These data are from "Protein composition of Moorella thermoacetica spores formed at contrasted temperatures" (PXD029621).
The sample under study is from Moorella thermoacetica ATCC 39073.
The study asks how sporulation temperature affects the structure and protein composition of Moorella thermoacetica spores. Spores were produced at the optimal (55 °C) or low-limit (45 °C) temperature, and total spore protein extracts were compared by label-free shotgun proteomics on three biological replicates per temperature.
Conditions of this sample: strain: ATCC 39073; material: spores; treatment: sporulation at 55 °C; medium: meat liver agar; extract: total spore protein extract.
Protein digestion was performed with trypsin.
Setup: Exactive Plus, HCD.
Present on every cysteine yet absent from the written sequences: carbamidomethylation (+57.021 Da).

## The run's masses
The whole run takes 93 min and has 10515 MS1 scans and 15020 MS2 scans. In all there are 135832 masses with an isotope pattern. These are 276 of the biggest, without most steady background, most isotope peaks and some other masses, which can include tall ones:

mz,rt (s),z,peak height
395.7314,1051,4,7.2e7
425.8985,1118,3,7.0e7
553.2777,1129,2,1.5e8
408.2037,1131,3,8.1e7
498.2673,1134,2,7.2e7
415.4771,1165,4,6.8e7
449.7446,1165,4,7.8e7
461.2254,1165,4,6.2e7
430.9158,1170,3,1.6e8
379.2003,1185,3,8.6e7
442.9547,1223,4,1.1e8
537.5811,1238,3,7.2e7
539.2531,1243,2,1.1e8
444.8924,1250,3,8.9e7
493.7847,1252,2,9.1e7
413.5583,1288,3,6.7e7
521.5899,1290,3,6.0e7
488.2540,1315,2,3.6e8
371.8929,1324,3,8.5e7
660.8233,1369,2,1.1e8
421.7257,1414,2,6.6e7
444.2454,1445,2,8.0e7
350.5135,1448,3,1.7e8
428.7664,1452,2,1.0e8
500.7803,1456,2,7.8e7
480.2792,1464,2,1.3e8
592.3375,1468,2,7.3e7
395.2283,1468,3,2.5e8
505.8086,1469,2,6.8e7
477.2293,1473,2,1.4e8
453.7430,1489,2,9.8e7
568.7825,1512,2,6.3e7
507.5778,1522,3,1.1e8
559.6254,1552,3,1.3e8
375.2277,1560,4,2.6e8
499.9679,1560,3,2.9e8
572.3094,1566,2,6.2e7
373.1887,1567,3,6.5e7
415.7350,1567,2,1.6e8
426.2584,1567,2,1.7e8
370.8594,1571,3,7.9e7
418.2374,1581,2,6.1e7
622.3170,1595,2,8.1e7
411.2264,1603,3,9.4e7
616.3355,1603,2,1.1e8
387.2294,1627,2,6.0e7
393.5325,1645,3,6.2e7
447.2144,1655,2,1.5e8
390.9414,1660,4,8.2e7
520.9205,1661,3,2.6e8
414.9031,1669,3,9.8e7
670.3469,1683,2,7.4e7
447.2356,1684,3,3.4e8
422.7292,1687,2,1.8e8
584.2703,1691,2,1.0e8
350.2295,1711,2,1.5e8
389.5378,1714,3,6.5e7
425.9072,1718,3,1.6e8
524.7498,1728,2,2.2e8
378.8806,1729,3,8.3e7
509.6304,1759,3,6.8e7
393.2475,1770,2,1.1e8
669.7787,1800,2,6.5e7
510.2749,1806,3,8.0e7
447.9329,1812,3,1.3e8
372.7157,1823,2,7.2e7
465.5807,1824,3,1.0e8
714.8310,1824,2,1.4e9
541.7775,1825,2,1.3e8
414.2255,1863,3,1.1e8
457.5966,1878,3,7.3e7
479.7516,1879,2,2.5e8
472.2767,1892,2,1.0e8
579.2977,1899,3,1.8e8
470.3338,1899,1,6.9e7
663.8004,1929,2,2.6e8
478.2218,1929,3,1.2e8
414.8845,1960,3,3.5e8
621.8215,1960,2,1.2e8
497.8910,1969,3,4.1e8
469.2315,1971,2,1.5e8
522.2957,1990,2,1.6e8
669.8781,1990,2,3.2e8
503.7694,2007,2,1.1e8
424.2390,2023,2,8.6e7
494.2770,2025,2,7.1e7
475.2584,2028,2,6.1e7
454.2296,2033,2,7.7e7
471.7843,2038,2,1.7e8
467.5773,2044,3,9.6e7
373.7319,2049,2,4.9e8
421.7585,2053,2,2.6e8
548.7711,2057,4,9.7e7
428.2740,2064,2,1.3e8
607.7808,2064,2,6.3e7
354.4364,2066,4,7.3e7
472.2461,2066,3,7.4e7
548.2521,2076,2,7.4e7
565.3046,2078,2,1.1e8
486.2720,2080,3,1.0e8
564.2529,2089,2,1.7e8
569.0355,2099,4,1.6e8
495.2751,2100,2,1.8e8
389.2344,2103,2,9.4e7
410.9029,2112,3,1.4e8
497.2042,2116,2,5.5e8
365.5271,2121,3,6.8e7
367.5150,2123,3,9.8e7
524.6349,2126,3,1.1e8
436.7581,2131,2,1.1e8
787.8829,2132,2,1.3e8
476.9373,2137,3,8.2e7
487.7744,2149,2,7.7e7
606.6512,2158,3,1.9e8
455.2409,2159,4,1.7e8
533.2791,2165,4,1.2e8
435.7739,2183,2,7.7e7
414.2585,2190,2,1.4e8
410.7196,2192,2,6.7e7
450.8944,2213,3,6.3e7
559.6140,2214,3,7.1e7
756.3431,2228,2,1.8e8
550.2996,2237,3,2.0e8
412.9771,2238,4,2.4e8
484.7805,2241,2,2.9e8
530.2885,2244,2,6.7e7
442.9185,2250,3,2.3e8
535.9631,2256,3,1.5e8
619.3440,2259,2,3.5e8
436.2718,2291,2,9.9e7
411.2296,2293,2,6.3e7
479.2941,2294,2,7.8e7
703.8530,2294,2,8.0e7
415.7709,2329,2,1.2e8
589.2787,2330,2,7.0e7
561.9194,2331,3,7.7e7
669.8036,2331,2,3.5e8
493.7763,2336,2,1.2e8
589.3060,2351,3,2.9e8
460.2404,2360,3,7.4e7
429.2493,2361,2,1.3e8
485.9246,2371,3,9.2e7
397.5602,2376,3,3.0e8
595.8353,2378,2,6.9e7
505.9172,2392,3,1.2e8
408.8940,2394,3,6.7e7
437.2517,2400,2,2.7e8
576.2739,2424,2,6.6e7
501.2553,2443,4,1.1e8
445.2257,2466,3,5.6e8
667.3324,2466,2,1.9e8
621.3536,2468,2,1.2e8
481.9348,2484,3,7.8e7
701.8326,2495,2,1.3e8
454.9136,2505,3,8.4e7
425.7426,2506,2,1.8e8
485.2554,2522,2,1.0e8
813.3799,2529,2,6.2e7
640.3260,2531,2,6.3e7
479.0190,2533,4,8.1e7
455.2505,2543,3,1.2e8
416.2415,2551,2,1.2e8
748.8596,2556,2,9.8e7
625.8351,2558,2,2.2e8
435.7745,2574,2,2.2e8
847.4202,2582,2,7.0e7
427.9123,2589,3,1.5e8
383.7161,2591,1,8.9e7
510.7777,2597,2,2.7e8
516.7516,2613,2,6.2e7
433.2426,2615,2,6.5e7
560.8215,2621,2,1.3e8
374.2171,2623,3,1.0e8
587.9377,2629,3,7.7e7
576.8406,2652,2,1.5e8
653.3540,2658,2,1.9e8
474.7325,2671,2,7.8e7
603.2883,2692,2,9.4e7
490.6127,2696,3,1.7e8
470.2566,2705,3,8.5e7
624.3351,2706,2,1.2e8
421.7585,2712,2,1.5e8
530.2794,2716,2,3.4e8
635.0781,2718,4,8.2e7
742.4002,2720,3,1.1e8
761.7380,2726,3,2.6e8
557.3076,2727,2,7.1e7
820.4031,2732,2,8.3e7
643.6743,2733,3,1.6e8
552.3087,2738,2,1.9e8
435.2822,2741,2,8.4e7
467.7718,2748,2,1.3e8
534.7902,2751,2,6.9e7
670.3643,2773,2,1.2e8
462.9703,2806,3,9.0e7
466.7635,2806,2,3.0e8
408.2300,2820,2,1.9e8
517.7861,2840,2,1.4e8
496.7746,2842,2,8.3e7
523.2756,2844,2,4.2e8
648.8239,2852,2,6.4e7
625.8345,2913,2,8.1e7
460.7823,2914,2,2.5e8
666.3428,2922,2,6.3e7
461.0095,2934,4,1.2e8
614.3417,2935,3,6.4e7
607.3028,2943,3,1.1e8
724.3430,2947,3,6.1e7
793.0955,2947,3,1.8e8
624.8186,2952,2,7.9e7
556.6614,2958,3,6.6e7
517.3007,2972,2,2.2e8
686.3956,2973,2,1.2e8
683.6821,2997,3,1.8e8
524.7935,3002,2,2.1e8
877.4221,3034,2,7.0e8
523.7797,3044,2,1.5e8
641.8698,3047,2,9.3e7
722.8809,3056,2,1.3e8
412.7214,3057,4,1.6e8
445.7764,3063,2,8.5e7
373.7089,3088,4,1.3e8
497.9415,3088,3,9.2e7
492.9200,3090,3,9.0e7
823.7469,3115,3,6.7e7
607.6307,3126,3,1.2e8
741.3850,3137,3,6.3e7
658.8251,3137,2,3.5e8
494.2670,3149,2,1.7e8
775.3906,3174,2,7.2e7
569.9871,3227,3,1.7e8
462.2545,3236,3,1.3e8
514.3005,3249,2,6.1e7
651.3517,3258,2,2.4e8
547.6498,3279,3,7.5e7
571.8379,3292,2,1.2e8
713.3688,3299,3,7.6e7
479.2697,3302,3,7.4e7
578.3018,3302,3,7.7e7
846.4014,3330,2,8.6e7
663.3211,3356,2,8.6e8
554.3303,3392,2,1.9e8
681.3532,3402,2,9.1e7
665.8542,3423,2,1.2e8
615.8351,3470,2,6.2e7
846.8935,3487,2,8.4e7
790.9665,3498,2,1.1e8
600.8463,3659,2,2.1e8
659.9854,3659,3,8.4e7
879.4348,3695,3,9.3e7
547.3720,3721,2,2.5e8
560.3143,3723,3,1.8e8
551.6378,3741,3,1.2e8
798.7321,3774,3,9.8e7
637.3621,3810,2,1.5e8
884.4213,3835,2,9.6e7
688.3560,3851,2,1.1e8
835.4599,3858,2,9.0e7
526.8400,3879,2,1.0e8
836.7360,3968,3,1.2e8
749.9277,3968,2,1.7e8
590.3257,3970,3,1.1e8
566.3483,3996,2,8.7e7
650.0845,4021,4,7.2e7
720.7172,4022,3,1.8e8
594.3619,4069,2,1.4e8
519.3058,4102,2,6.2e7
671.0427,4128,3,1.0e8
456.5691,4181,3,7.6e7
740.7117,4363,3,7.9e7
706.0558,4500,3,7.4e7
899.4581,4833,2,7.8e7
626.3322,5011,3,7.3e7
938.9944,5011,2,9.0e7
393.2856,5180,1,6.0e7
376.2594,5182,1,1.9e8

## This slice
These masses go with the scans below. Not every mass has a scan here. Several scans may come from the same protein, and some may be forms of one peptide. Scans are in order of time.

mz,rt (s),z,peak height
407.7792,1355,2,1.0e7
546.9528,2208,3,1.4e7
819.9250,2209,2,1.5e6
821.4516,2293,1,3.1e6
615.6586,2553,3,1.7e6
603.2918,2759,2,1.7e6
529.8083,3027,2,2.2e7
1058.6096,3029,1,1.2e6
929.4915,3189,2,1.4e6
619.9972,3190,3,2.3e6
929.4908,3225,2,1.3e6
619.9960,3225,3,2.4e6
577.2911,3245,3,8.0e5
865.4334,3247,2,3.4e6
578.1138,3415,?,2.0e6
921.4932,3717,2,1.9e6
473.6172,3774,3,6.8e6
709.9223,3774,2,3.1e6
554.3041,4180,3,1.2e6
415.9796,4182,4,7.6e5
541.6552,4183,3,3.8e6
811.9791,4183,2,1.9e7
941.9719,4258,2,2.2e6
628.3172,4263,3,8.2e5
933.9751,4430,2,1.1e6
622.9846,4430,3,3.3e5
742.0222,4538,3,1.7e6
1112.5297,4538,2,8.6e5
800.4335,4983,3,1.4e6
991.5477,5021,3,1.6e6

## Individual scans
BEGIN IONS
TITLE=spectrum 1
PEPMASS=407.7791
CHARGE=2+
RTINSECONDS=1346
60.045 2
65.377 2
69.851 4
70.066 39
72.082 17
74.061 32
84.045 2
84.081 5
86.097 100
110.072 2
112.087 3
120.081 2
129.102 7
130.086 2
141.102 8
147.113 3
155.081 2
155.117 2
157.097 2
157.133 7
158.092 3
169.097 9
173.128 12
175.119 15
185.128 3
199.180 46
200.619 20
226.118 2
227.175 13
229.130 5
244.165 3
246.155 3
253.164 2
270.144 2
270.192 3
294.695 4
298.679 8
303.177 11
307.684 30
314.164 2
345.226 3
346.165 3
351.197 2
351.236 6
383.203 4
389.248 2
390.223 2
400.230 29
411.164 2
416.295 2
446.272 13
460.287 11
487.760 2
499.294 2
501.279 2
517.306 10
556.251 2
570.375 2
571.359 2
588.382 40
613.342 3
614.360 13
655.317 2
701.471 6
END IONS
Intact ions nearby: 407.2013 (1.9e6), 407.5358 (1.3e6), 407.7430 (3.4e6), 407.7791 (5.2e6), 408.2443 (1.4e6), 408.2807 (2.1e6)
Fragment annotation:
m/z 147.113: y1
m/z 389.248: y3
m/z 460.287: y4
m/z 588.382: y5
m/z 294.695: y5++
m/z 701.471: y6
m/z 351.236: y6++
m/z 227.175: b2
m/z 129.102: y1-H2O
m/z 130.086: y1-NH3
m/z 571.359: y5-NH3
m/z 199.180: a2
m/z 84.081: Imm-K-NH3
m/z 86.097: Imm-L/I
Interpretation: LLKANKK 0.55; alternatively LLATLRK 0.15
Probably mixed in: LSPATVAR/2 at m/z 407.74, with y1 175.119, y2 246.155, y3 345.226, y4 446.272, y5 517.306, y6 614.360

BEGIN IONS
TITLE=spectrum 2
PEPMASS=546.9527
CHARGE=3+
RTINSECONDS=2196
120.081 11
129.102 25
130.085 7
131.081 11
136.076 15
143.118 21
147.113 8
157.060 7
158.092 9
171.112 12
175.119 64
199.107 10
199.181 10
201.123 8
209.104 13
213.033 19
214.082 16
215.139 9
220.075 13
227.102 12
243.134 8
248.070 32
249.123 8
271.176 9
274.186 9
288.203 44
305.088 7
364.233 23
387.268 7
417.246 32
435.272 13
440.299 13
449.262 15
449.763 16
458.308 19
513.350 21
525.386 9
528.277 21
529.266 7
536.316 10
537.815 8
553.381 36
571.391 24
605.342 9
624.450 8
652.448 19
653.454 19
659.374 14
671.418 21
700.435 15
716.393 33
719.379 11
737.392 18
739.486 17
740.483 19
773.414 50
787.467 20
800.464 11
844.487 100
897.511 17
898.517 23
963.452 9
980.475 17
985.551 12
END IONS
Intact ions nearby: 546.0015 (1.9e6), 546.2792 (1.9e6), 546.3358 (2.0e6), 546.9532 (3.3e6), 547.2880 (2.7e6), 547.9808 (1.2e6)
Fragment annotation:
m/z 175.119: y1
m/z 288.203: y2
m/z 417.246: y3
m/z 659.374: y5
m/z 716.393: y6
m/z 773.414: y7
m/z 364.233: b3
m/z 435.272: b4
m/z 536.316: b5
m/z 737.392: b7
m/z 980.475: b10
m/z 158.092: y1-NH3
m/z 271.176: y2-NH3
m/z 528.277: y4-H2O
m/z 529.266: y4-NH3
m/z 605.342: b6-H2O
m/z 719.379: b7-H2O
m/z 963.452: b10-NH3
m/z 199.181: a2
Interpretation: IIHATSNEGGLEELR 0.99
Source protein: Ferredoxin (Moth_1200, Q2RJ75)
Probably mixed in: RIVAIVSPESAPIKR/3 at m/z 546.00, with b4 440.299, y4 513.350, b5 553.381, b6 652.448, y6 671.418, b7 739.486, y7 800.464, y8 897.511

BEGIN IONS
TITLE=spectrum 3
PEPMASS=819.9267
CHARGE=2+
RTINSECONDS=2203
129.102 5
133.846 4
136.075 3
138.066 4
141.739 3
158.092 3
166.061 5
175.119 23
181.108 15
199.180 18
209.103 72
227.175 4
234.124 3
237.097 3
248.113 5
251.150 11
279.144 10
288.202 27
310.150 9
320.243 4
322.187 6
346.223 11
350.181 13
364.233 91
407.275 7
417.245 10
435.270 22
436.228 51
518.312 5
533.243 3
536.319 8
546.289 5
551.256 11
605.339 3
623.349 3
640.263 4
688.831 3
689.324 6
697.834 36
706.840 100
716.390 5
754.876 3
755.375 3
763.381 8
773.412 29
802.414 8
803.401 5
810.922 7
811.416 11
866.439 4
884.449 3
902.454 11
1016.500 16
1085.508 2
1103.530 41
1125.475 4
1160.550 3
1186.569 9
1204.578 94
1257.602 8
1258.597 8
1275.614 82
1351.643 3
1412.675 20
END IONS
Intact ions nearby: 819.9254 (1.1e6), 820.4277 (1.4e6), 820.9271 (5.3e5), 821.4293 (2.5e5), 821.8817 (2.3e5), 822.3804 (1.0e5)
Same neutral mass as scan 2, in a different charge state and at about the same time. Recurring here: that scan's b3, b4, b5, y1, y2, y3, y6 and y7.
Fragment annotation:
m/z 175.119: y1
m/z 288.202: y2
m/z 417.245: y3
m/z 546.289: y4
m/z 716.390: y6
m/z 773.412: y7
m/z 902.454: y8
m/z 1016.500: y9
m/z 1103.530: y10
m/z 1204.578: y11
m/z 1275.614: y12
m/z 1412.675: y13
m/z 706.840: y13++
m/z 763.381: y14++
m/z 227.175: b2
m/z 364.233: b3
m/z 435.270: b4
m/z 536.319: b5
m/z 623.349: b6
m/z 866.439: b8
m/z 1351.643: b13
m/z 158.092: y1-NH3
m/z 884.449: y8-H2O
m/z 1186.569: y11-H2O
m/z 1257.602: y12-H2O
m/z 1258.597: y12-NH3
m/z 697.834: y13-H2O++
m/z 754.876: y14-NH3++
m/z 346.223: b3-H2O
m/z 518.312: b5-H2O
m/z 605.339: b6-H2O
m/z 199.180: a2
m/z 407.275: a4
m/z 810.922: precursor-H2O++
m/z 811.416: precursor-NH3++
m/z 181.108: internal HA-CO
m/z 209.103: internal HA
m/z 251.150: internal IH
m/z 310.150: internal HAT
m/z 322.187: internal IHA
m/z 755.375: y14-NH3++ M+1
Interpretation: IIHATSNEGGLEELR 0.99
Source protein: Ferredoxin (Moth_1200, Q2RJ75)

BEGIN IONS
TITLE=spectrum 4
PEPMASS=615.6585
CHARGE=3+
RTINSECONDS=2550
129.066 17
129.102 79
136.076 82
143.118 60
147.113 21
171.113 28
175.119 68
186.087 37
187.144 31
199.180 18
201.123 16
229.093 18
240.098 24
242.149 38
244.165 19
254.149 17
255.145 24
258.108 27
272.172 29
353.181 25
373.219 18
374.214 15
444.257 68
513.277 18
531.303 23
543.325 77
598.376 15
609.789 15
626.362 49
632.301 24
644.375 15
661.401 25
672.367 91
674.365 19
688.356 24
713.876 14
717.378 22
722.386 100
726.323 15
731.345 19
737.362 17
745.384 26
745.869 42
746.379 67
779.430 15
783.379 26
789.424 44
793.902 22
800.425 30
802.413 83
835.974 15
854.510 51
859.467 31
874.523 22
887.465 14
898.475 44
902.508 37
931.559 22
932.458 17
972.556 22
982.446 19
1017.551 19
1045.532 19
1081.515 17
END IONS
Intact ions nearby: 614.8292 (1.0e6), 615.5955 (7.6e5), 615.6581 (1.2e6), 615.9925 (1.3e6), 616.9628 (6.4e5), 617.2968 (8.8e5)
Fragment annotation:
m/z 175.119: y1
m/z 272.172: y2
m/z 373.219: y3
m/z 444.257: y4
m/z 543.325: y5
m/z 672.367: y6
m/z 800.425: y7
m/z 688.356: y12++
m/z 745.869: y13++
m/z 802.413: y14++
m/z 887.465: y16++
m/z 129.066: b2
m/z 242.149: b3
m/z 626.362: b6
m/z 898.475: b9
m/z 1045.532: b10
m/z 255.145: y2-NH3
m/z 737.362: y13-NH3++
m/z 793.902: y14-NH3++
m/z 1017.551: a10
Interpretation: AGIIDRTGNFQEVATPR 0.99
Source protein: Ferredoxin (Moth_1200, Q2RJ75)

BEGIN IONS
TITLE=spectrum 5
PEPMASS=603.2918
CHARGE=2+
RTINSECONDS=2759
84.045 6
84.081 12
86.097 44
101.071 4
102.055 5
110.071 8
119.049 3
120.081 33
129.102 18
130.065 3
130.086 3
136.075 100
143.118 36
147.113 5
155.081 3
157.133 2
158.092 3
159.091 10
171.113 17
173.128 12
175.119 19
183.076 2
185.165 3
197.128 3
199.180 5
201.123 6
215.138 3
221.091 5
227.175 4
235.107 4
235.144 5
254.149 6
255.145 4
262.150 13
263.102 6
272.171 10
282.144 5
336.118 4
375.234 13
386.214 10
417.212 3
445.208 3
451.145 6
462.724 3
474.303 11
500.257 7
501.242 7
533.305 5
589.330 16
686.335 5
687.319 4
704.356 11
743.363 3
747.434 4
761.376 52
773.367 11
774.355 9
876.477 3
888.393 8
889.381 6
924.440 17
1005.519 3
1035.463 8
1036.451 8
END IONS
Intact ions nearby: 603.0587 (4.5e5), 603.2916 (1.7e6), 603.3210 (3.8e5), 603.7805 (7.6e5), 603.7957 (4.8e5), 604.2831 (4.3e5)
Fragment annotation:
m/z 175.119: y1
m/z 262.150: y2
m/z 375.234: y3
m/z 474.303: y4
m/z 589.330: y5
m/z 704.356: y6
m/z 761.376: y7
m/z 924.440: y8
m/z 462.724: y8++
m/z 183.076: b2
m/z 282.144: b3
m/z 445.208: b4
m/z 158.092: y1-NH3
m/z 743.363: y7-H2O
m/z 84.045: a1
m/z 155.081: a2
m/z 254.149: a3
m/z 417.212: a4
m/z 143.118: internal AV-CO
m/z 171.113: internal AV
m/z 173.128: internal IS-CO
m/z 201.123: internal IS
m/z 221.091: internal YG
m/z 336.118: internal YGD
m/z 451.145: internal YGDD
m/z 86.097: Imm-L/I
m/z 101.071: Imm-Q
m/z 136.075: Imm-Y
Interpretation: (-17.03)-QAVYGDDVISR 0.99
Source protein: Ferredoxin (Moth_1200, Q2RJ75)

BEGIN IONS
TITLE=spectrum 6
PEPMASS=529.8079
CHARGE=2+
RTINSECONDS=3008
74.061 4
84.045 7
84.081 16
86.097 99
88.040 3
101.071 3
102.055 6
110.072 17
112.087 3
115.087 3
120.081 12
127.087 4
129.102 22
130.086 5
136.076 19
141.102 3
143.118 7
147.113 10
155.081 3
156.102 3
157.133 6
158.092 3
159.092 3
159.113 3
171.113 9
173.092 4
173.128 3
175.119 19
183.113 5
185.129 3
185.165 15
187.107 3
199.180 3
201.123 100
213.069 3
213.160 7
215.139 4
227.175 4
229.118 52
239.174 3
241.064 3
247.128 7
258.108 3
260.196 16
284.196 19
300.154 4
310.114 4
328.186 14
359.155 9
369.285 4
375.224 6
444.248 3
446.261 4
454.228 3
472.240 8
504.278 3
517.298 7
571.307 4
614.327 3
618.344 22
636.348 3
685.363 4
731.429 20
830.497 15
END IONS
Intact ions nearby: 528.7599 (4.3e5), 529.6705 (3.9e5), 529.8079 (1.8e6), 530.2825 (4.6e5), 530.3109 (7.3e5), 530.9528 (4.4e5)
Fragment annotation:
m/z 147.113: y1
m/z 260.196: y2
m/z 375.224: y3
m/z 446.261: y4
m/z 517.298: y5
m/z 618.344: y6
m/z 731.429: y7
m/z 830.497: y8
m/z 229.118: b2
m/z 328.186: b3
m/z 129.102: y1-H2O
m/z 130.086: y1-NH3
m/z 88.040: a1
m/z 201.123: a2
m/z 155.081: internal TA-H2O
m/z 173.092: internal TA
m/z 185.165: internal IV-CO
m/z 213.160: internal IV
m/z 215.139: internal LT
m/z 258.108: internal AAD
m/z 300.154: internal ADI
m/z 359.155: internal TAAD
m/z 74.061: Imm-T
m/z 84.081: Imm-K-NH3
m/z 86.097: Imm-L/I
Interpretation: DIVLTAADIK 0.99
Source protein: Ferredoxin (Moth_1200, Q2RJ75)

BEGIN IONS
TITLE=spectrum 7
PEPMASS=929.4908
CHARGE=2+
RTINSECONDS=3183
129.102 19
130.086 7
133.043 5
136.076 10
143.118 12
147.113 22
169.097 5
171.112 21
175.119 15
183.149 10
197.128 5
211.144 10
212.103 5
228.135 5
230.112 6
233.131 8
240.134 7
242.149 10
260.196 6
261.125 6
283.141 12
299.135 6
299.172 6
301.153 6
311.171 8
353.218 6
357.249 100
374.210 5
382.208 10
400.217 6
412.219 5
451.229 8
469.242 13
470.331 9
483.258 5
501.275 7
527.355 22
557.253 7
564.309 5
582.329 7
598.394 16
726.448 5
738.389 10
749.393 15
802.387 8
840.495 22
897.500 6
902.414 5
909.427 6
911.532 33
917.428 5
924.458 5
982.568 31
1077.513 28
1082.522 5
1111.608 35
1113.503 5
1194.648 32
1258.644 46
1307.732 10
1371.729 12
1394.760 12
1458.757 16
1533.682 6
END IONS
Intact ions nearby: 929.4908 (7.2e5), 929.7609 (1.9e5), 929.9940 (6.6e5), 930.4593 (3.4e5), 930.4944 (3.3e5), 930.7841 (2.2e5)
Fragment annotation:
m/z 147.113: y1
m/z 260.196: y2
m/z 357.249: y3
m/z 470.331: y4
m/z 527.355: y5
m/z 598.394: y6
m/z 726.448: y7
m/z 840.495: y8
m/z 911.532: y9
m/z 982.568: y10
m/z 1111.608: y11
m/z 1258.644: y12
m/z 1371.729: y13
m/z 1458.757: y14
m/z 171.112: b2
m/z 242.149: b3
m/z 299.172: b4
m/z 400.217: b5
m/z 129.102: y1-H2O
m/z 130.086: y1-NH3
m/z 1194.648: y12-CH4SO
m/z 1307.732: y13-CH4SO
m/z 1394.760: y14-CH4SO
m/z 382.208: b5-H2O
m/z 469.242: b6-H2O
m/z 582.329: b7-H2O
m/z 143.118: a2
m/z 183.149: internal LP-CO
m/z 211.144: internal LP
m/z 212.103: internal AGT-H2O
m/z 230.112: internal AGT
m/z 233.131: internal IM(+15.99)-CO
m/z 261.125: internal IM(+15.99)
Interpretation: VAAGTSIM(+15.99)EAANQAGLPLK 0.99
Source protein: Ferredoxin (Moth_1200, Q2RJ75)

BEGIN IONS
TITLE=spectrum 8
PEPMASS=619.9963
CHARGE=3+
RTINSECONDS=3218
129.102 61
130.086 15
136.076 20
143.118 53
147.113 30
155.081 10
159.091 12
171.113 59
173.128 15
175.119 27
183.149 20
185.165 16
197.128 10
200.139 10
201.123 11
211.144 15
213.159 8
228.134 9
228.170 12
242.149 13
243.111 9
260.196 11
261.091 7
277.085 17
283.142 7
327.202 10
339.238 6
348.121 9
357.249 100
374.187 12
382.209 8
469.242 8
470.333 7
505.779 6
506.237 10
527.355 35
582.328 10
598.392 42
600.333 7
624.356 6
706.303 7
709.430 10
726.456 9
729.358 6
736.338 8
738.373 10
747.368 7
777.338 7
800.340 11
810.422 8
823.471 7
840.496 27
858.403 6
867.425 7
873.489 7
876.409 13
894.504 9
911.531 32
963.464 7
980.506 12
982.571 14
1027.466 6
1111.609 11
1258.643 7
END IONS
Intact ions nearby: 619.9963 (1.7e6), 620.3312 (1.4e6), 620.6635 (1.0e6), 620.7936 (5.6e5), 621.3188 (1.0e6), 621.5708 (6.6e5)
Same neutral mass as scan 7, in a different charge state. The peaks in common include that scan's y5, y6, y7, y8, y9, y10, y11 and y12.
Fragment annotation:
m/z 147.113: y1
m/z 260.196: y2
m/z 357.249: y3
m/z 470.333: y4
m/z 527.355: y5
m/z 598.392: y6
m/z 726.456: y7
m/z 840.496: y8
m/z 911.531: y9
m/z 982.571: y10
m/z 1111.609: y11
m/z 1258.643: y12
m/z 171.113: b2
m/z 242.149: b3
m/z 600.333: b7
m/z 747.368: b8
m/z 876.409: b9
m/z 129.102: y1-H2O
m/z 130.086: y1-NH3
m/z 339.238: y3-H2O
m/z 709.430: y7-NH3
m/z 823.471: y8-NH3
m/z 894.504: y9-NH3
m/z 382.209: b5-H2O
m/z 469.242: b6-H2O
m/z 582.328: b7-H2O
m/z 729.358: b8-H2O
m/z 858.403: b9-H2O
m/z 143.118: a2
m/z 173.128: internal SI-CO
m/z 183.149: internal LP-CO
m/z 201.123: internal SI
m/z 211.144: internal LP
m/z 243.111: internal NQ
m/z 277.085: internal M(+15.99)E
m/z 348.121: internal M(+15.99)EA
Interpretation: VAAGTSIM(+15.99)EAANQAGLPLK 0.99
Source protein: Ferredoxin (Moth_1200, Q2RJ75)

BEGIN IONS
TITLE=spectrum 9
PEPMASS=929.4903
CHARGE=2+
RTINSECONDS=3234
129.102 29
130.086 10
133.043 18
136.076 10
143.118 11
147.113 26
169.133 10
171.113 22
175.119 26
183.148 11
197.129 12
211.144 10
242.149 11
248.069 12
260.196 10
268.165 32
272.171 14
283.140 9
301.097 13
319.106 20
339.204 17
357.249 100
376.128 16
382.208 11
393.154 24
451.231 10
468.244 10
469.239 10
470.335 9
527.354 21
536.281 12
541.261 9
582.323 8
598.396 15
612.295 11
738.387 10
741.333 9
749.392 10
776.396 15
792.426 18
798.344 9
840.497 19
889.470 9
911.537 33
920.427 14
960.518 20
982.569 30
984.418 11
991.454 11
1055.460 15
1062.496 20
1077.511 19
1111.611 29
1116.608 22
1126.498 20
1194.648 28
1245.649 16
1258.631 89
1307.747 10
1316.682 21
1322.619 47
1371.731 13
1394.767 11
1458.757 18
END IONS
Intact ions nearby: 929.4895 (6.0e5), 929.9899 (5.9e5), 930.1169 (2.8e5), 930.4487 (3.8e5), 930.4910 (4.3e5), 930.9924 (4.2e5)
The same precursor as scan 7. Shared peaks include that scan's y6, y8, y9, y10, y11, y12, y13 and y14.
Fragment annotation:
m/z 147.113: y1
m/z 260.196: y2
m/z 357.249: y3
m/z 470.335: y4
m/z 527.354: y5
m/z 598.396: y6
m/z 840.497: y8
m/z 911.537: y9
m/z 982.569: y10
m/z 1111.611: y11
m/z 1258.631: y12
m/z 1371.731: y13
m/z 1458.757: y14
m/z 171.113: b2
m/z 242.149: b3
m/z 129.102: y1-H2O
m/z 130.086: y1-NH3
m/z 1194.648: y12-CH4SO
m/z 1394.767: y14-CH4SO
m/z 382.208: b5-H2O
m/z 469.239: b6-H2O
m/z 582.323: b7-H2O
m/z 143.118: a2
m/z 183.148: internal LP-CO
m/z 211.144: internal LP
m/z 268.165: internal GLP
m/z 339.204: internal AGLP
Interpretation: VAAGTSIM(+15.99)EAANQAGLPLK 0.99
Source protein: Ferredoxin (Moth_1200, Q2RJ75)

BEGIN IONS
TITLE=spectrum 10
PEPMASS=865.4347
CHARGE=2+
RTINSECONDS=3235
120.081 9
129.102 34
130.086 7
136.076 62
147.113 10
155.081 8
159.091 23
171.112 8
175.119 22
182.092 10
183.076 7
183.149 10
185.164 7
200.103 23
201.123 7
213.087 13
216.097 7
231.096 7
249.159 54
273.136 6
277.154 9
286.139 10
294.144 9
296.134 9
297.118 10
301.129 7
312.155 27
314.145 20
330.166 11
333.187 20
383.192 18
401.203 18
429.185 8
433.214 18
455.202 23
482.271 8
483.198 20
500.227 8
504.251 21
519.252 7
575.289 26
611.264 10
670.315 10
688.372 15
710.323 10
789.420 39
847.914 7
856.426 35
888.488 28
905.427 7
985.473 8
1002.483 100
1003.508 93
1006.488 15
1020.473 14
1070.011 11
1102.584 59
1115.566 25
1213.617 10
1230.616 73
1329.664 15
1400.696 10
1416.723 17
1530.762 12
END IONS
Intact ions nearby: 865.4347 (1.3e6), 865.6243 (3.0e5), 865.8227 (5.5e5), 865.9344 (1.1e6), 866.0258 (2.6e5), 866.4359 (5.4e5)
Fragment annotation:
m/z 175.119: y1
m/z 433.214: y4
m/z 504.251: y5
m/z 575.289: y6
m/z 688.372: y7
m/z 789.420: y8
m/z 888.488: y9
m/z 1003.508: y10
m/z 1102.584: y11
m/z 1416.723: y13
m/z 1530.762: y14
m/z 200.103: b2
m/z 314.145: b3
m/z 500.227: b4
m/z 1213.617: y12-NH3
m/z 182.092: b2-H2O
m/z 183.076: b2-NH3
m/z 296.134: b3-H2O
m/z 297.118: b3-NH3
m/z 483.198: b4-NH3
m/z 710.323: b6-NH3
m/z 856.426: precursor-H2O++
m/z 201.123: internal VT
m/z 216.097: internal AGS
m/z 273.136: internal NW-CO
m/z 301.129: internal NW
m/z 429.185: internal NWQ
m/z 159.091: Imm-W
Interpretation: QANWQVDVTLAAGSNR 0.99
Source protein: Ferredoxin (Moth_1200, Q2RJ75)

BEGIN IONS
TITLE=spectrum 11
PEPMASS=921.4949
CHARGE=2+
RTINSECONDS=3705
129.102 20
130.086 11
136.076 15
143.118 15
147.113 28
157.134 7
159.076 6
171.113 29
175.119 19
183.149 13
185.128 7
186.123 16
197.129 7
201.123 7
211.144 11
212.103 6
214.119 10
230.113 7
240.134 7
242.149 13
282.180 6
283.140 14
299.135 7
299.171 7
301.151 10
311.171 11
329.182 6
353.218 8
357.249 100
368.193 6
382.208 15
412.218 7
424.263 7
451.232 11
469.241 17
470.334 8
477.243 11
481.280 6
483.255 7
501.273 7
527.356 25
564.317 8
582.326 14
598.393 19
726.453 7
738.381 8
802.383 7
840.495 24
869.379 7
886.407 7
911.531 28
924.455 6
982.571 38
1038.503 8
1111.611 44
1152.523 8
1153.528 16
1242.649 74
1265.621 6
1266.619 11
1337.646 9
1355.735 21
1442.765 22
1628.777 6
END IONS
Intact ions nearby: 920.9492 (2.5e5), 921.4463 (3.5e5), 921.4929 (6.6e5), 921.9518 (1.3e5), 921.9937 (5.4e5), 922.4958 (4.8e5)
Compared with scan 9, the neutral mass is about 15.99 Da lighter. The peaks in common include scan 9's y3, y4, y5, y6, y8, y9, y10 and y11. Moved by the same mass: scan 9's y12 to 1242.649, y13 to 1355.735, y14 to 1442.765.
Fragment annotation:
m/z 147.113: y1
m/z 357.249: y3
m/z 470.334: y4
m/z 527.356: y5
m/z 598.393: y6
m/z 726.453: y7
m/z 840.495: y8
m/z 911.531: y9
m/z 982.571: y10
m/z 1111.611: y11
m/z 1242.649: y12
m/z 1355.735: y13
m/z 1442.765: y14
m/z 171.113: b2
m/z 242.149: b3
m/z 299.171: b4
m/z 129.102: y1-H2O
m/z 130.086: y1-NH3
m/z 382.208: b5-H2O
m/z 469.241: b6-H2O
m/z 582.326: b7-H2O
m/z 143.118: a2
m/z 159.076: internal GT
m/z 183.149: internal LP-CO
m/z 201.123: internal SI
m/z 211.144: internal LP
m/z 212.103: internal AGT-H2O
m/z 230.113: internal AGT
m/z 301.151: internal AAGT
Interpretation: VAAGTSIMEAANQAGLPLK 0.99
Source protein: Ferredoxin (Moth_1200, Q2RJ75)

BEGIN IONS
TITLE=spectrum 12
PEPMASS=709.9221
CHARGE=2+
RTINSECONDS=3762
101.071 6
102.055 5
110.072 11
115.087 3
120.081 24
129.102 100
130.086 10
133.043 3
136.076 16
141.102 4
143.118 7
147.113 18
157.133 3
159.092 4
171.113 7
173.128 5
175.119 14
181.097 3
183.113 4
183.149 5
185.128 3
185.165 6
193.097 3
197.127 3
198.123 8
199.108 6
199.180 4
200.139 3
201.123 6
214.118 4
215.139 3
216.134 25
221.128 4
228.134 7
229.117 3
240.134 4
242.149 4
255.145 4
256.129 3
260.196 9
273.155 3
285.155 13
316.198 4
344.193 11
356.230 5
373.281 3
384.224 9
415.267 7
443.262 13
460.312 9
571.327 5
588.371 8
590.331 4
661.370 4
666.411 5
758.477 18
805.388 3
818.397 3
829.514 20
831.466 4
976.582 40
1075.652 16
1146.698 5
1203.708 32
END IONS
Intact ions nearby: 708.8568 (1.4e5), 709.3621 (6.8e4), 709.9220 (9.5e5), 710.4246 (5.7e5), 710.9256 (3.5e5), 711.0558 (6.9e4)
Fragment annotation:
m/z 147.113: y1
m/z 260.196: y2
m/z 373.281: y3
m/z 460.312: y4
m/z 588.371: y5
m/z 758.477: y7
m/z 829.514: y8
m/z 976.582: y9
m/z 1075.652: y10
m/z 1146.698: y11
m/z 1203.708: y12
m/z 666.411: y13++
m/z 216.134: b2
m/z 273.155: b3
m/z 344.193: b4
m/z 443.262: b5
m/z 590.331: b6
m/z 661.370: b7
m/z 831.466: b9
m/z 129.102: y1-H2O
m/z 130.086: y1-NH3
m/z 198.123: b2-H2O
m/z 199.108: b2-NH3
m/z 255.145: b3-H2O
m/z 256.129: b3-NH3
m/z 571.327: b12-H2O++
m/z 316.198: a4
m/z 415.267: a5
m/z 143.118: internal AV-CO
m/z 171.113: internal AV
m/z 173.128: internal SL-CO
m/z 183.113: internal SL-H2O
m/z 201.123: internal SL
m/z 228.134: internal GAV
m/z 242.149: internal IQ
m/z 356.230: internal KGAV
m/z 101.071: Imm-Q
m/z 120.081: Imm-F
Interpretation: SKGAVFAGIQSLLK 0.99
Source protein: Ferredoxin (Moth_1200, Q2RJ75)

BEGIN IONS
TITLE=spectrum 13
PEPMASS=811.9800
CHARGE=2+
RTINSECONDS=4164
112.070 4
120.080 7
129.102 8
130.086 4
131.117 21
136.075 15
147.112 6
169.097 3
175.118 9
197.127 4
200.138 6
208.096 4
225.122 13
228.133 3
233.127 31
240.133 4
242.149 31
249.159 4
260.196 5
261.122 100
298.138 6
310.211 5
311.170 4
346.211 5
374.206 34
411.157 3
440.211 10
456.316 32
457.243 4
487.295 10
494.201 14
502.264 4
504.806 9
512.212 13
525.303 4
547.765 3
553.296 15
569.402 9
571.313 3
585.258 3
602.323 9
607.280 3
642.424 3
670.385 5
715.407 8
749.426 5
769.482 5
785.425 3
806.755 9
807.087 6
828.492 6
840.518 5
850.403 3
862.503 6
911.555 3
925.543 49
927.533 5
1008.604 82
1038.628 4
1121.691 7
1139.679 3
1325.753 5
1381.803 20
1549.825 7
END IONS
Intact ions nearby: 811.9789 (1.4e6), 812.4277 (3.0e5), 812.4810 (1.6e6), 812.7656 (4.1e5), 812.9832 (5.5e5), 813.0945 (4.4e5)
Fragment annotation:
m/z 147.112: y1
m/z 260.196: y2
m/z 456.316: y4
m/z 569.402: y5
m/z 769.482: y7
m/z 840.518: y8
m/z 911.555: y9
m/z 1008.604: y10
m/z 504.806: y10++
m/z 1121.691: y11
m/z 1381.803: y13
m/z 242.149: b2
m/z 502.264: b4
m/z 129.102: y1-H2O
m/z 130.086: y1-NH3
m/z 225.122: b2-NH3
m/z 240.133: internal PAA
m/z 310.211: internal LPV
m/z 311.170: internal PAAA
m/z 374.206: internal PYI
m/z 440.211: internal PAAAE
m/z 553.296: internal PAAAEL
m/z 136.075: Imm-Y
Interpretation: LQPYIPAAAELPVLK 0.99
Source protein: Ferredoxin (Moth_1200, Q2RJ75)

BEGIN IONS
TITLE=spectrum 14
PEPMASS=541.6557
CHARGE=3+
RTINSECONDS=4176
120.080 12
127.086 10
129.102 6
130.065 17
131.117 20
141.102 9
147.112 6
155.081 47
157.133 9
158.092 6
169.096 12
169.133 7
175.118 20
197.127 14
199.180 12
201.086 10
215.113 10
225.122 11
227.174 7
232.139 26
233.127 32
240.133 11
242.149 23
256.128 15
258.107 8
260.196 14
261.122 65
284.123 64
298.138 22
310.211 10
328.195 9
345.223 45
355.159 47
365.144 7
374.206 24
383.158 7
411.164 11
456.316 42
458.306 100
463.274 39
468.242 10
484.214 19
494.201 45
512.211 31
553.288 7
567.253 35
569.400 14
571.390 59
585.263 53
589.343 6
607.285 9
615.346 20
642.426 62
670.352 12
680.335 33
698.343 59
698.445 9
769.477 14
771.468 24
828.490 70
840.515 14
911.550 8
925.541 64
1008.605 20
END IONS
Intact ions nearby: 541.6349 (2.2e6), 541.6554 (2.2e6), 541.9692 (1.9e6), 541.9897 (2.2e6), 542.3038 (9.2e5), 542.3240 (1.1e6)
Same neutral mass as scan 13, in a different charge state and at about the same time. Recurring here: that scan's y1, y2, y4, y5, y7, y8, y9 and y10.
Fragment annotation:
m/z 147.112: y1
m/z 260.196: y2
m/z 456.316: y4
m/z 569.400: y5
m/z 698.445: y6
m/z 769.477: y7
m/z 840.515: y8
m/z 911.550: y9
m/z 1008.605: y10
m/z 242.149: b2
m/z 615.346: b5
m/z 129.102: y1-H2O
m/z 225.122: b2-NH3
Interpretation: LQPYIPAAAELPVLK 0.90
Source protein: Ferredoxin (Moth_1200, Q2RJ75)

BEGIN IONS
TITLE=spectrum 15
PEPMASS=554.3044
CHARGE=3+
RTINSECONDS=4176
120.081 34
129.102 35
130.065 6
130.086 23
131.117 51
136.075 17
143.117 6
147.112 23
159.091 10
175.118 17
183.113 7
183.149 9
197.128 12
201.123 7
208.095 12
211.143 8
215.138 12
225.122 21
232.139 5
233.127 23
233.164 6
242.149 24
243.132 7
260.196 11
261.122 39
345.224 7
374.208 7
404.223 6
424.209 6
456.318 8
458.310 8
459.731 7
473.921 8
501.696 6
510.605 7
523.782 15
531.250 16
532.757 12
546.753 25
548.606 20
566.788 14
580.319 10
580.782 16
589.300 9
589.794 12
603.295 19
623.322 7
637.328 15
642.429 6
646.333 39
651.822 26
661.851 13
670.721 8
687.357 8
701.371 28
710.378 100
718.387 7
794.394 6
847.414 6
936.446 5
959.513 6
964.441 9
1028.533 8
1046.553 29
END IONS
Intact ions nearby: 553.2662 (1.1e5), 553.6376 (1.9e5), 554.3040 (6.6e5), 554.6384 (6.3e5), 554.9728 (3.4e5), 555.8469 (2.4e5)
Against scan 13, the neutral mass is about 37.95 Da heavier. Recurring here: scan 13's b2, y1, y2 and y4. Shifted by that mass, divided by the ion's charge: scan 13's y10 to 1046.553, y10++ to 523.782.
Fragment annotation:
m/z 147.112: y1
m/z 260.196: y2
m/z 456.318: y4
m/z 404.223: y7++
m/z 1046.553: y10
m/z 523.782: y10++
m/z 580.319: y11++
m/z 661.851: y12++
m/z 710.378: y13++
m/z 473.921: y13+++
m/z 242.149: b2
m/z 129.102: y1-H2O
m/z 130.086: y1-NH3
m/z 718.387: y6-H2O
m/z 1028.533: y10-H2O
m/z 701.371: y13-H2O++
m/z 225.122: b2-NH3
m/z 374.208: internal PYI
m/z 136.075: Imm-Y
Interpretation: LQPYIPAAAELPVLK with a calcium ion in place of two protons (+37.947 Da) (unlocalised) 0.90
Source protein: Ferredoxin (Moth_1200, Q2RJ75)

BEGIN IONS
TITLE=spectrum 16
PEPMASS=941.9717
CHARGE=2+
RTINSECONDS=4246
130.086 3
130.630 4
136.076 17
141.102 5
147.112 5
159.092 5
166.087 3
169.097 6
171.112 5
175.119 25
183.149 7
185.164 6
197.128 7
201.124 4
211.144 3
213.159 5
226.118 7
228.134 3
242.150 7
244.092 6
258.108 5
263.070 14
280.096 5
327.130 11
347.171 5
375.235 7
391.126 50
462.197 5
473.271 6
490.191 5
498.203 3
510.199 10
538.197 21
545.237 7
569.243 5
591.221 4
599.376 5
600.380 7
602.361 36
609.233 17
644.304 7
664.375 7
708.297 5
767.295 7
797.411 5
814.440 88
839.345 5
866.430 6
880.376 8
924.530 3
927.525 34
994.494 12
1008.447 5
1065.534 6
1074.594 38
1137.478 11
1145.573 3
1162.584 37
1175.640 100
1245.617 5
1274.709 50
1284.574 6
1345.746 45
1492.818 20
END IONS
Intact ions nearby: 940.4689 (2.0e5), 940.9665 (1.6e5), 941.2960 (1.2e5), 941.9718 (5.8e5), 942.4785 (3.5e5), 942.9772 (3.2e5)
Fragment annotation:
m/z 175.119: y1
m/z 375.235: y3
m/z 602.361: y5
m/z 814.440: y7
m/z 927.525: y8
m/z 1074.594: y9
m/z 1175.640: y10
m/z 1274.709: y11
m/z 1345.746: y12
m/z 1492.818: y13
m/z 263.070: b2
m/z 391.126: b3
m/z 538.197: b4
m/z 609.233: b5
m/z 708.297: b6
m/z 797.411: y7-NH3
m/z 664.375: y12-H2O++
m/z 327.130: b3-CH4SO
m/z 545.237: b5-CH4SO
m/z 591.221: b5-H2O
m/z 644.304: b6-CH4SO
m/z 510.199: a4
m/z 171.112: internal AV
m/z 183.149: internal LP-CO
m/z 201.124: internal VT
m/z 211.144: internal LP
m/z 228.134: internal NI
m/z 244.092: internal DQ
m/z 347.171: internal QFA
m/z 462.197: internal DQFA
Interpretation: M(+15.99)DQFAVTFLPDNITVR 0.99
Source protein: Ferredoxin (Moth_1200, Q2RJ75)

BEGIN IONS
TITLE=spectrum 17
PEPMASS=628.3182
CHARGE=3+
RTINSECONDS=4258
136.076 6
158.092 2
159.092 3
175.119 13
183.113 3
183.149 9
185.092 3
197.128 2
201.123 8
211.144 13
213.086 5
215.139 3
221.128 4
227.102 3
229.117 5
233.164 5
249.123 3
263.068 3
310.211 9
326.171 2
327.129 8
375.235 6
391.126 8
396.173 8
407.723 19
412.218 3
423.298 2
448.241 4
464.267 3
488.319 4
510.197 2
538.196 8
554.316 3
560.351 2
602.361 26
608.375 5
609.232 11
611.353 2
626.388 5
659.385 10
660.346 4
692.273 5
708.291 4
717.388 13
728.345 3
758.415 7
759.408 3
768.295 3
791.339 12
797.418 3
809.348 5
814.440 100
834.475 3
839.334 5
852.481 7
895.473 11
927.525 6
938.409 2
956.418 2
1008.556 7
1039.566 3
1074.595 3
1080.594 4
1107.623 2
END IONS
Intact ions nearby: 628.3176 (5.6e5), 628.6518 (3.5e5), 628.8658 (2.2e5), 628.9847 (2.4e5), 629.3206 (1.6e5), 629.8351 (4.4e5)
The same neutral mass as scan 16, in a different charge state and at about the same time. Shared peaks include that scan's b4, b5, y1, y3, y5, y7, y8 and y9.
Fragment annotation:
m/z 175.119: y1
m/z 375.235: y3
m/z 488.319: y4
m/z 602.361: y5
m/z 717.388: y6
m/z 814.440: y7
m/z 407.723: y7++
m/z 927.525: y8
m/z 464.267: y8++
m/z 1074.595: y9
m/z 263.068: b2
m/z 391.126: b3
m/z 538.196: b4
m/z 609.232: b5
m/z 809.348: b7
m/z 956.418: b8
m/z 158.092: y1-NH3
m/z 797.418: y7-NH3
m/z 327.129: b3-CH4SO
m/z 791.339: b7-H2O
m/z 938.409: b8-H2O
m/z 510.197: a4
m/z 183.113: internal VT-H2O
m/z 183.149: internal LP-CO
m/z 185.092: internal PD-CO
m/z 197.128: internal IT-H2O
m/z 201.123: internal VT
m/z 211.144: internal LP
m/z 213.086: internal PD
m/z 215.139: internal IT
m/z 221.128: internal TF-CO
m/z 249.123: internal TF
m/z 326.171: internal LPD
Interpretation: M(+15.99)DQFAVTFLPDNITVR 0.99
Source protein: Ferredoxin (Moth_1200, Q2RJ75)

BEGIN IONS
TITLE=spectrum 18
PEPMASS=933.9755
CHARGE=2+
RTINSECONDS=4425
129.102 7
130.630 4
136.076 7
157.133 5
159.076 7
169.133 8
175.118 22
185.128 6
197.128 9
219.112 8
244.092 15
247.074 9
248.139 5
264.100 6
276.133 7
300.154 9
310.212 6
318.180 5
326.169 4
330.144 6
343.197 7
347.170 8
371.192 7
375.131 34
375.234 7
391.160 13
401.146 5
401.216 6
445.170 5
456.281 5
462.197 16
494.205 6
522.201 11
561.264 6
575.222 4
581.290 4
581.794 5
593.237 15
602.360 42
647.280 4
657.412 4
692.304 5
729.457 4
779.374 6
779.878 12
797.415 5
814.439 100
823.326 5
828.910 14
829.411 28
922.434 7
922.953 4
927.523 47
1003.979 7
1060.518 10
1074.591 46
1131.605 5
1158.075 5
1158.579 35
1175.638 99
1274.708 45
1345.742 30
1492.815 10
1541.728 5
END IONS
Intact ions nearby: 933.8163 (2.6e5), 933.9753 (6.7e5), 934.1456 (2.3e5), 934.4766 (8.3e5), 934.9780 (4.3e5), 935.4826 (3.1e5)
Compared with scan 16, the neutral mass is about 15.99 Da lighter. Shared peaks include scan 16's y5, y7, y8, y9, y10, y11, y12 and y13. Shifted by that mass: that scan's b2 to 247.074, b3 to 375.131, b4 to 522.201, b5 to 593.237, b6 to 692.304.
Fragment annotation:
m/z 175.118: y1
m/z 375.234: y3
m/z 602.360: y5
m/z 814.439: y7
m/z 927.523: y8
m/z 1074.591: y9
m/z 1175.638: y10
m/z 1274.708: y11
m/z 1345.742: y12
m/z 1492.815: y13
m/z 247.074: b2
m/z 375.131: b3
m/z 522.201: b4
m/z 593.237: b5
m/z 692.304: b6
m/z 797.415: y7-NH3
m/z 575.222: b5-H2O
m/z 494.205: a4
m/z 219.112: internal FA
m/z 244.092: internal DQ
m/z 248.139: internal QF-CO
m/z 276.133: internal QF
m/z 318.180: internal FAV
m/z 326.169: internal LPD
m/z 347.170: internal QFA
m/z 391.160: internal DQF
m/z 462.197: internal DQFA
Interpretation: MDQFAVTFLPDNITVR 0.99
Source protein: Ferredoxin (Moth_1200, Q2RJ75)

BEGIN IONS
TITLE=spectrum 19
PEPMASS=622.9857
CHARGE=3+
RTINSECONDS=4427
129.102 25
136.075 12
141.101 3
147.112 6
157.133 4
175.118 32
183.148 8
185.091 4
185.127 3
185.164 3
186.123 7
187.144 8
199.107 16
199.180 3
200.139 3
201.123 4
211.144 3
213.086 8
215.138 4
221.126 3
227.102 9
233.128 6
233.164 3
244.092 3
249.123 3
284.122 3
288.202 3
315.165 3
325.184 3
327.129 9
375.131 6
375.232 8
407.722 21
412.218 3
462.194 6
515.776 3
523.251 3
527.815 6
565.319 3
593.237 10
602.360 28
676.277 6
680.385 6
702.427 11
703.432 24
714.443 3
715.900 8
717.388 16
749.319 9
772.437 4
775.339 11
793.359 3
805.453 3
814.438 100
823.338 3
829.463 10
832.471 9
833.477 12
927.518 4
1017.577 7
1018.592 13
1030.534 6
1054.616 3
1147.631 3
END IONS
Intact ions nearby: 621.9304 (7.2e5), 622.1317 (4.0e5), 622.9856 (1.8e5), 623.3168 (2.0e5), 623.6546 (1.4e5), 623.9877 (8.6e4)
The same neutral mass as scan 18, in a different charge state and at about the same time. Recurring here: that scan's b3, b5, y1, y3, y5, y7 and y8.
Fragment annotation:
m/z 175.118: y1
m/z 375.232: y3
m/z 602.360: y5
m/z 717.388: y6
m/z 814.438: y7
m/z 407.722: y7++
m/z 927.518: y8
m/z 375.131: b3
m/z 593.237: b5
m/z 793.359: b7
m/z 775.339: b7-H2O
m/z 183.148: internal LP-CO
m/z 185.091: internal PD-CO
m/z 187.144: internal IT-CO
m/z 201.123: internal VT
m/z 211.144: internal LP
m/z 213.086: internal PD
m/z 215.138: internal IT
m/z 221.126: internal TF-CO
m/z 244.092: internal DQ
m/z 249.123: internal TF
m/z 327.129: internal PDN
m/z 462.194: internal DQFA
Interpretation: MDQFAVTFLPDNITVR 0.99
Source protein: Ferredoxin (Moth_1200, Q2RJ75)

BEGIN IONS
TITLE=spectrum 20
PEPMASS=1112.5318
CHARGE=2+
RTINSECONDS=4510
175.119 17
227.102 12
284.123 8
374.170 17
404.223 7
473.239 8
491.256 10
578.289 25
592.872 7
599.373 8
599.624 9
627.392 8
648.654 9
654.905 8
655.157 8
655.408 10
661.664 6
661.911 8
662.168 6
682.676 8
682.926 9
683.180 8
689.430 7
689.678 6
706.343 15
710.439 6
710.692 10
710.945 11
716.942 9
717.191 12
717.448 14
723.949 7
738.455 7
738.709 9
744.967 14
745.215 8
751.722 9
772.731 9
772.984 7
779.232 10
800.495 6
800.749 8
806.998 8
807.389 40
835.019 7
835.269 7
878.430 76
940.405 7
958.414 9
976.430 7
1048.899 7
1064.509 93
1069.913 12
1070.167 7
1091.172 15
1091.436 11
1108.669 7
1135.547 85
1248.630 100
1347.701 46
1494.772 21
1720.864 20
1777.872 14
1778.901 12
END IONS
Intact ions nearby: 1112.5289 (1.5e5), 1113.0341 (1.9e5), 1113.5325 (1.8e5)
Fragment annotation:
m/z 175.119: y1
m/z 404.223: y3
m/z 491.256: y4
m/z 578.289: y5
m/z 706.343: y6
m/z 807.389: y7
m/z 878.430: y8
m/z 1064.509: y9
m/z 1135.547: y10
m/z 1248.630: y11
m/z 1347.701: y12
m/z 1494.772: y13
m/z 1720.864: y15
m/z 1777.872: y16
m/z 976.430: b9
m/z 958.414: b9-H2O
m/z 227.102: internal PE
m/z 284.123: internal EGP
m/z 374.170: internal PEF
m/z 473.239: internal PEFV
Interpretation: TTDEGPEFVLAWATQSSTQR 0.99
Source protein: Ferredoxin (Moth_1200, Q2RJ75)

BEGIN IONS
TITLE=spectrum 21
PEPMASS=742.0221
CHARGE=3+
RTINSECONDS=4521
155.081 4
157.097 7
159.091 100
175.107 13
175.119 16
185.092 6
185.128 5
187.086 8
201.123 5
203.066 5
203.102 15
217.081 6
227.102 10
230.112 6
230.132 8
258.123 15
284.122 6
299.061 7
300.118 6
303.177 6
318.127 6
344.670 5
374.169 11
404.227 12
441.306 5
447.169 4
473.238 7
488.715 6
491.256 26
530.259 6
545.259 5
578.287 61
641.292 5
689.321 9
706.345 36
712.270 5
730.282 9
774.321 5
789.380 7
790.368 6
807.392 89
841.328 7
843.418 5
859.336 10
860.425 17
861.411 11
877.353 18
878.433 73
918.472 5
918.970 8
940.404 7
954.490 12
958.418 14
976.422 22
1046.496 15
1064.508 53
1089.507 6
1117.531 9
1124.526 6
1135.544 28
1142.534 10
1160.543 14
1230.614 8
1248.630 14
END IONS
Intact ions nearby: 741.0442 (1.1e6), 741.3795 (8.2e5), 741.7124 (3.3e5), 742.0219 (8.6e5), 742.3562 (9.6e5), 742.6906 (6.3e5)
Same neutral mass as scan 20, at another charge and at about the same time. Shared peaks include scan 20's y4, y5, y6, y7, y8, y9, y10 and y11.
Fragment annotation:
m/z 175.119: y1
m/z 303.177: y2
m/z 404.227: y3
m/z 491.256: y4
m/z 578.287: y5
m/z 706.345: y6
m/z 807.392: y7
m/z 878.433: y8
m/z 1064.508: y9
m/z 1135.544: y10
m/z 1248.630: y11
m/z 203.102: b2
m/z 318.127: b3
m/z 447.169: b4
m/z 730.282: b7
m/z 877.353: b8
m/z 976.422: b9
m/z 1089.507: b10
m/z 1160.543: b11
m/z 689.321: y6-NH3
m/z 344.670: y6-H2O++
m/z 789.380: y7-H2O
m/z 790.368: y7-NH3
m/z 860.425: y8-H2O
m/z 861.411: y8-NH3
m/z 1046.496: y9-H2O
m/z 1117.531: y10-H2O
m/z 1230.614: y11-H2O
m/z 185.092: b2-H2O
m/z 300.118: b3-H2O
m/z 712.270: b7-H2O
m/z 859.336: b8-H2O
m/z 958.418: b9-H2O
m/z 1142.534: b11-H2O
m/z 175.107: a2
m/z 155.081: internal GP
m/z 185.128: internal LA
m/z 217.081: internal TD
m/z 227.102: internal PE
m/z 230.112: internal TQ
m/z 258.123: internal AW
m/z 284.122: internal EGP
m/z 374.169: internal PEF
m/z 473.238: internal PEFV
m/z 159.091: Imm-W
Interpretation: TTDEGPEFVLAWATQSSTQR 0.99
Source protein: Ferredoxin (Moth_1200, Q2RJ75)

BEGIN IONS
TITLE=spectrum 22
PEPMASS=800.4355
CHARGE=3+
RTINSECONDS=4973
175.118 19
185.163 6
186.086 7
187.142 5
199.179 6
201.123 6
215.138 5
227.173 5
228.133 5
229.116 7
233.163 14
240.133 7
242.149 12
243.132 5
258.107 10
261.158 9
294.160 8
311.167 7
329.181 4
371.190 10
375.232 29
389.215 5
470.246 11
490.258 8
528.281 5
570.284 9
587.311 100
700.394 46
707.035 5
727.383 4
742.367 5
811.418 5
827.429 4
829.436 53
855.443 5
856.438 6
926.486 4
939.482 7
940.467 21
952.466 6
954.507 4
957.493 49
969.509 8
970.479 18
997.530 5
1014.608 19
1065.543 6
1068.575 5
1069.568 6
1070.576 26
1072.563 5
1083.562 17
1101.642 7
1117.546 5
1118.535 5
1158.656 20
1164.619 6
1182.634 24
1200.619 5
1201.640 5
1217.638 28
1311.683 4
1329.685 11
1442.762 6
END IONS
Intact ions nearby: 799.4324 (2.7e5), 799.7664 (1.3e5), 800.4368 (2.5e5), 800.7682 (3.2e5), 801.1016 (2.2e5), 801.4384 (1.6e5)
Fragment annotation:
m/z 175.118: y1
m/z 375.232: y3
m/z 490.258: y4
m/z 587.311: y5
m/z 294.160: y5++
m/z 700.394: y6
m/z 829.436: y7
m/z 957.493: y8
m/z 1070.576: y9
m/z 1217.638: y10
m/z 742.367: b7
m/z 855.443: b8
m/z 970.479: b9
m/z 1083.562: b10
m/z 1182.634: b11
m/z 1329.685: b12
m/z 570.284: y5-NH3
m/z 811.418: y7-H2O
m/z 939.482: y8-H2O
m/z 940.467: y8-NH3
m/z 470.246: y8-H2O++
m/z 1200.619: y10-NH3
m/z 240.133: b2-H2O
m/z 952.466: b9-H2O
m/z 1065.543: b10-H2O
m/z 1164.619: b11-H2O
m/z 1311.683: b12-H2O
m/z 186.086: internal GQ
m/z 201.123: internal SL
m/z 215.138: internal LE-CO
m/z 229.116: internal LD
m/z 233.163: internal FL-CO
m/z 242.149: internal QL
m/z 243.132: internal LE
m/z 258.107: internal QE
m/z 261.158: internal FL
m/z 371.190: internal LQE
m/z 389.215: internal FLQ
Interpretation: EKGLEGQLDLVFLQELPDSLR 0.99
Source protein: Ferredoxin (Moth_1200, Q2RJ75)

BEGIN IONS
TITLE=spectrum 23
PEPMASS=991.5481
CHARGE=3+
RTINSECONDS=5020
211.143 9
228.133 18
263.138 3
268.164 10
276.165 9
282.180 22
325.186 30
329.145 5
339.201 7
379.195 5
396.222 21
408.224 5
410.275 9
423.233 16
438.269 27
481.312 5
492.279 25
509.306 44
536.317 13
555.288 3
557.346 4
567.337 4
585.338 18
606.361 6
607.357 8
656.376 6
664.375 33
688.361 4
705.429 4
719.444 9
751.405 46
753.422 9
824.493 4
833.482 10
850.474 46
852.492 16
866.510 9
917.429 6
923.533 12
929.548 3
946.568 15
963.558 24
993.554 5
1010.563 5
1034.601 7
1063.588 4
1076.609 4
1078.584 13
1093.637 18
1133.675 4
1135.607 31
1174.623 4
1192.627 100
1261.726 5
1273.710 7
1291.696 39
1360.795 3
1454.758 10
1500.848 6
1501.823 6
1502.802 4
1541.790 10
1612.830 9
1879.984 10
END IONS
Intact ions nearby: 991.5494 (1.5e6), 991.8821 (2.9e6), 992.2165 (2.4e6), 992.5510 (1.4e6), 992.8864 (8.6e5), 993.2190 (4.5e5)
Fragment annotation:
m/z 276.165: y2
m/z 423.233: y3
m/z 536.317: y4
m/z 607.357: y5
m/z 664.375: y6
m/z 751.405: y7
m/z 850.474: y8
m/z 963.558: y9
m/z 1078.584: y10
m/z 1135.607: y11
m/z 1192.627: y12
m/z 1291.696: y13
m/z 1454.758: y14
m/z 1541.790: y15
m/z 1612.830: y16
m/z 1879.984: y19
m/z 228.133: b2
m/z 325.186: b3
m/z 438.269: b4
m/z 509.306: b5
m/z 606.361: b6
m/z 705.429: b7
m/z 833.482: b8
m/z 946.568: b9
m/z 1093.637: b10
m/z 1261.726: b12
m/z 1360.795: b13
m/z 1174.623: y12-H2O
m/z 492.279: b5-NH3
m/z 929.548: b9-NH3
m/z 1076.609: b10-NH3
m/z 1500.848: b15-H2O
m/z 1501.823: b15-NH3
m/z 410.275: a4
m/z 481.312: a5
m/z 211.143: internal PL
m/z 263.138: internal YV
m/z 268.164: internal APV
m/z 282.180: internal PLA
m/z 329.145: internal VGGD
m/z 339.201: internal PAVA
m/z 396.222: internal NPLA
m/z 585.338: internal PVQIF
Interpretation: INPLAPVQIFPAVASYVGGDIVSGALFTR 0.99
Source protein: Ferredoxin (Moth_1200, Q2RJ75)

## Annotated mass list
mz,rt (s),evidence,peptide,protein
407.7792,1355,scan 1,LLKANKK (uncertain),-
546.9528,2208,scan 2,IIHATSNEGGLEELR,Ferredoxin (Q2RJ75)
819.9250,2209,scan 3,IIHATSNEGGLEELR,Ferredoxin (Q2RJ75)
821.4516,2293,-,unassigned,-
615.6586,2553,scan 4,AGIIDRTGNFQEVATPR,Ferredoxin (Q2RJ75)
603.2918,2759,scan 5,(-17.03)-QAVYGDDVISR,Ferredoxin (Q2RJ75)
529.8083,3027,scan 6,DIVLTAADIK,Ferredoxin (Q2RJ75)
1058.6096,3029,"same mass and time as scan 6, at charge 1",DIVLTAADIK,Ferredoxin (Q2RJ75)
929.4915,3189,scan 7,VAAGTSIM(+15.99)EAANQAGLPLK,Ferredoxin (Q2RJ75)
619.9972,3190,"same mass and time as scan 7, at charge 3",VAAGTSIM(+15.99)EAANQAGLPLK,Ferredoxin (Q2RJ75)
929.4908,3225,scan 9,VAAGTSIM(+15.99)EAANQAGLPLK,Ferredoxin (Q2RJ75)
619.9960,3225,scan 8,VAAGTSIM(+15.99)EAANQAGLPLK,Ferredoxin (Q2RJ75)
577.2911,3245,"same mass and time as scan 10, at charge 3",QANWQVDVTLAAGSNR,Ferredoxin (Q2RJ75)
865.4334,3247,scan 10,QANWQVDVTLAAGSNR,Ferredoxin (Q2RJ75)
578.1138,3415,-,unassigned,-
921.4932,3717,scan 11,VAAGTSIMEAANQAGLPLK,Ferredoxin (Q2RJ75)
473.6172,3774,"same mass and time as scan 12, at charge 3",SKGAVFAGIQSLLK,Ferredoxin (Q2RJ75)
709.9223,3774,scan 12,SKGAVFAGIQSLLK,Ferredoxin (Q2RJ75)
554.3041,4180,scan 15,LQPYIPAAAELPVLK with a calcium ion in place of two protons (+37.947 Da); the site is not settled,Ferredoxin (Q2RJ75)
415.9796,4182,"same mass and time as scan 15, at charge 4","LQPYIPAAAELPVLK and a calcium ion in place of two protons (+37.947 Da), position not fixed by the fragments",Ferredoxin (Q2RJ75)
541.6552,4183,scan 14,LQPYIPAAAELPVLK,Ferredoxin (Q2RJ75)
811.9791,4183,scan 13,LQPYIPAAAELPVLK,Ferredoxin (Q2RJ75)
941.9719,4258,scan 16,M(+15.99)DQFAVTFLPDNITVR,Ferredoxin (Q2RJ75)
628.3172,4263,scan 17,M(+15.99)DQFAVTFLPDNITVR,Ferredoxin (Q2RJ75)
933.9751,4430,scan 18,MDQFAVTFLPDNITVR,Ferredoxin (Q2RJ75)
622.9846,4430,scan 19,MDQFAVTFLPDNITVR,Ferredoxin (Q2RJ75)
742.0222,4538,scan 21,TTDEGPEFVLAWATQSSTQR,Ferredoxin (Q2RJ75)
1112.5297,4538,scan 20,TTDEGPEFVLAWATQSSTQR,Ferredoxin (Q2RJ75)
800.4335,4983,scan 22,EKGLEGQLDLVFLQELPDSLR,Ferredoxin (Q2RJ75)
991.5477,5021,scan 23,INPLAPVQIFPAVASYVGGDIVSGALFTR,Ferredoxin (Q2RJ75)

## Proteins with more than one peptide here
- Scans 2, 3, 4, 5, 6, 7, 8, 9, 10, 11, 12, 13, 14, 15, 16, 17, 18, 19, 20, 21, 22 and 23: 12 peptides of Ferredoxin (Moth_1200, Q2RJ75). These scans cover residues 1-35, 153-189, 235-260, 310-324, 332-360, 454-470, 473-502 and 507-520 of its 635 residues.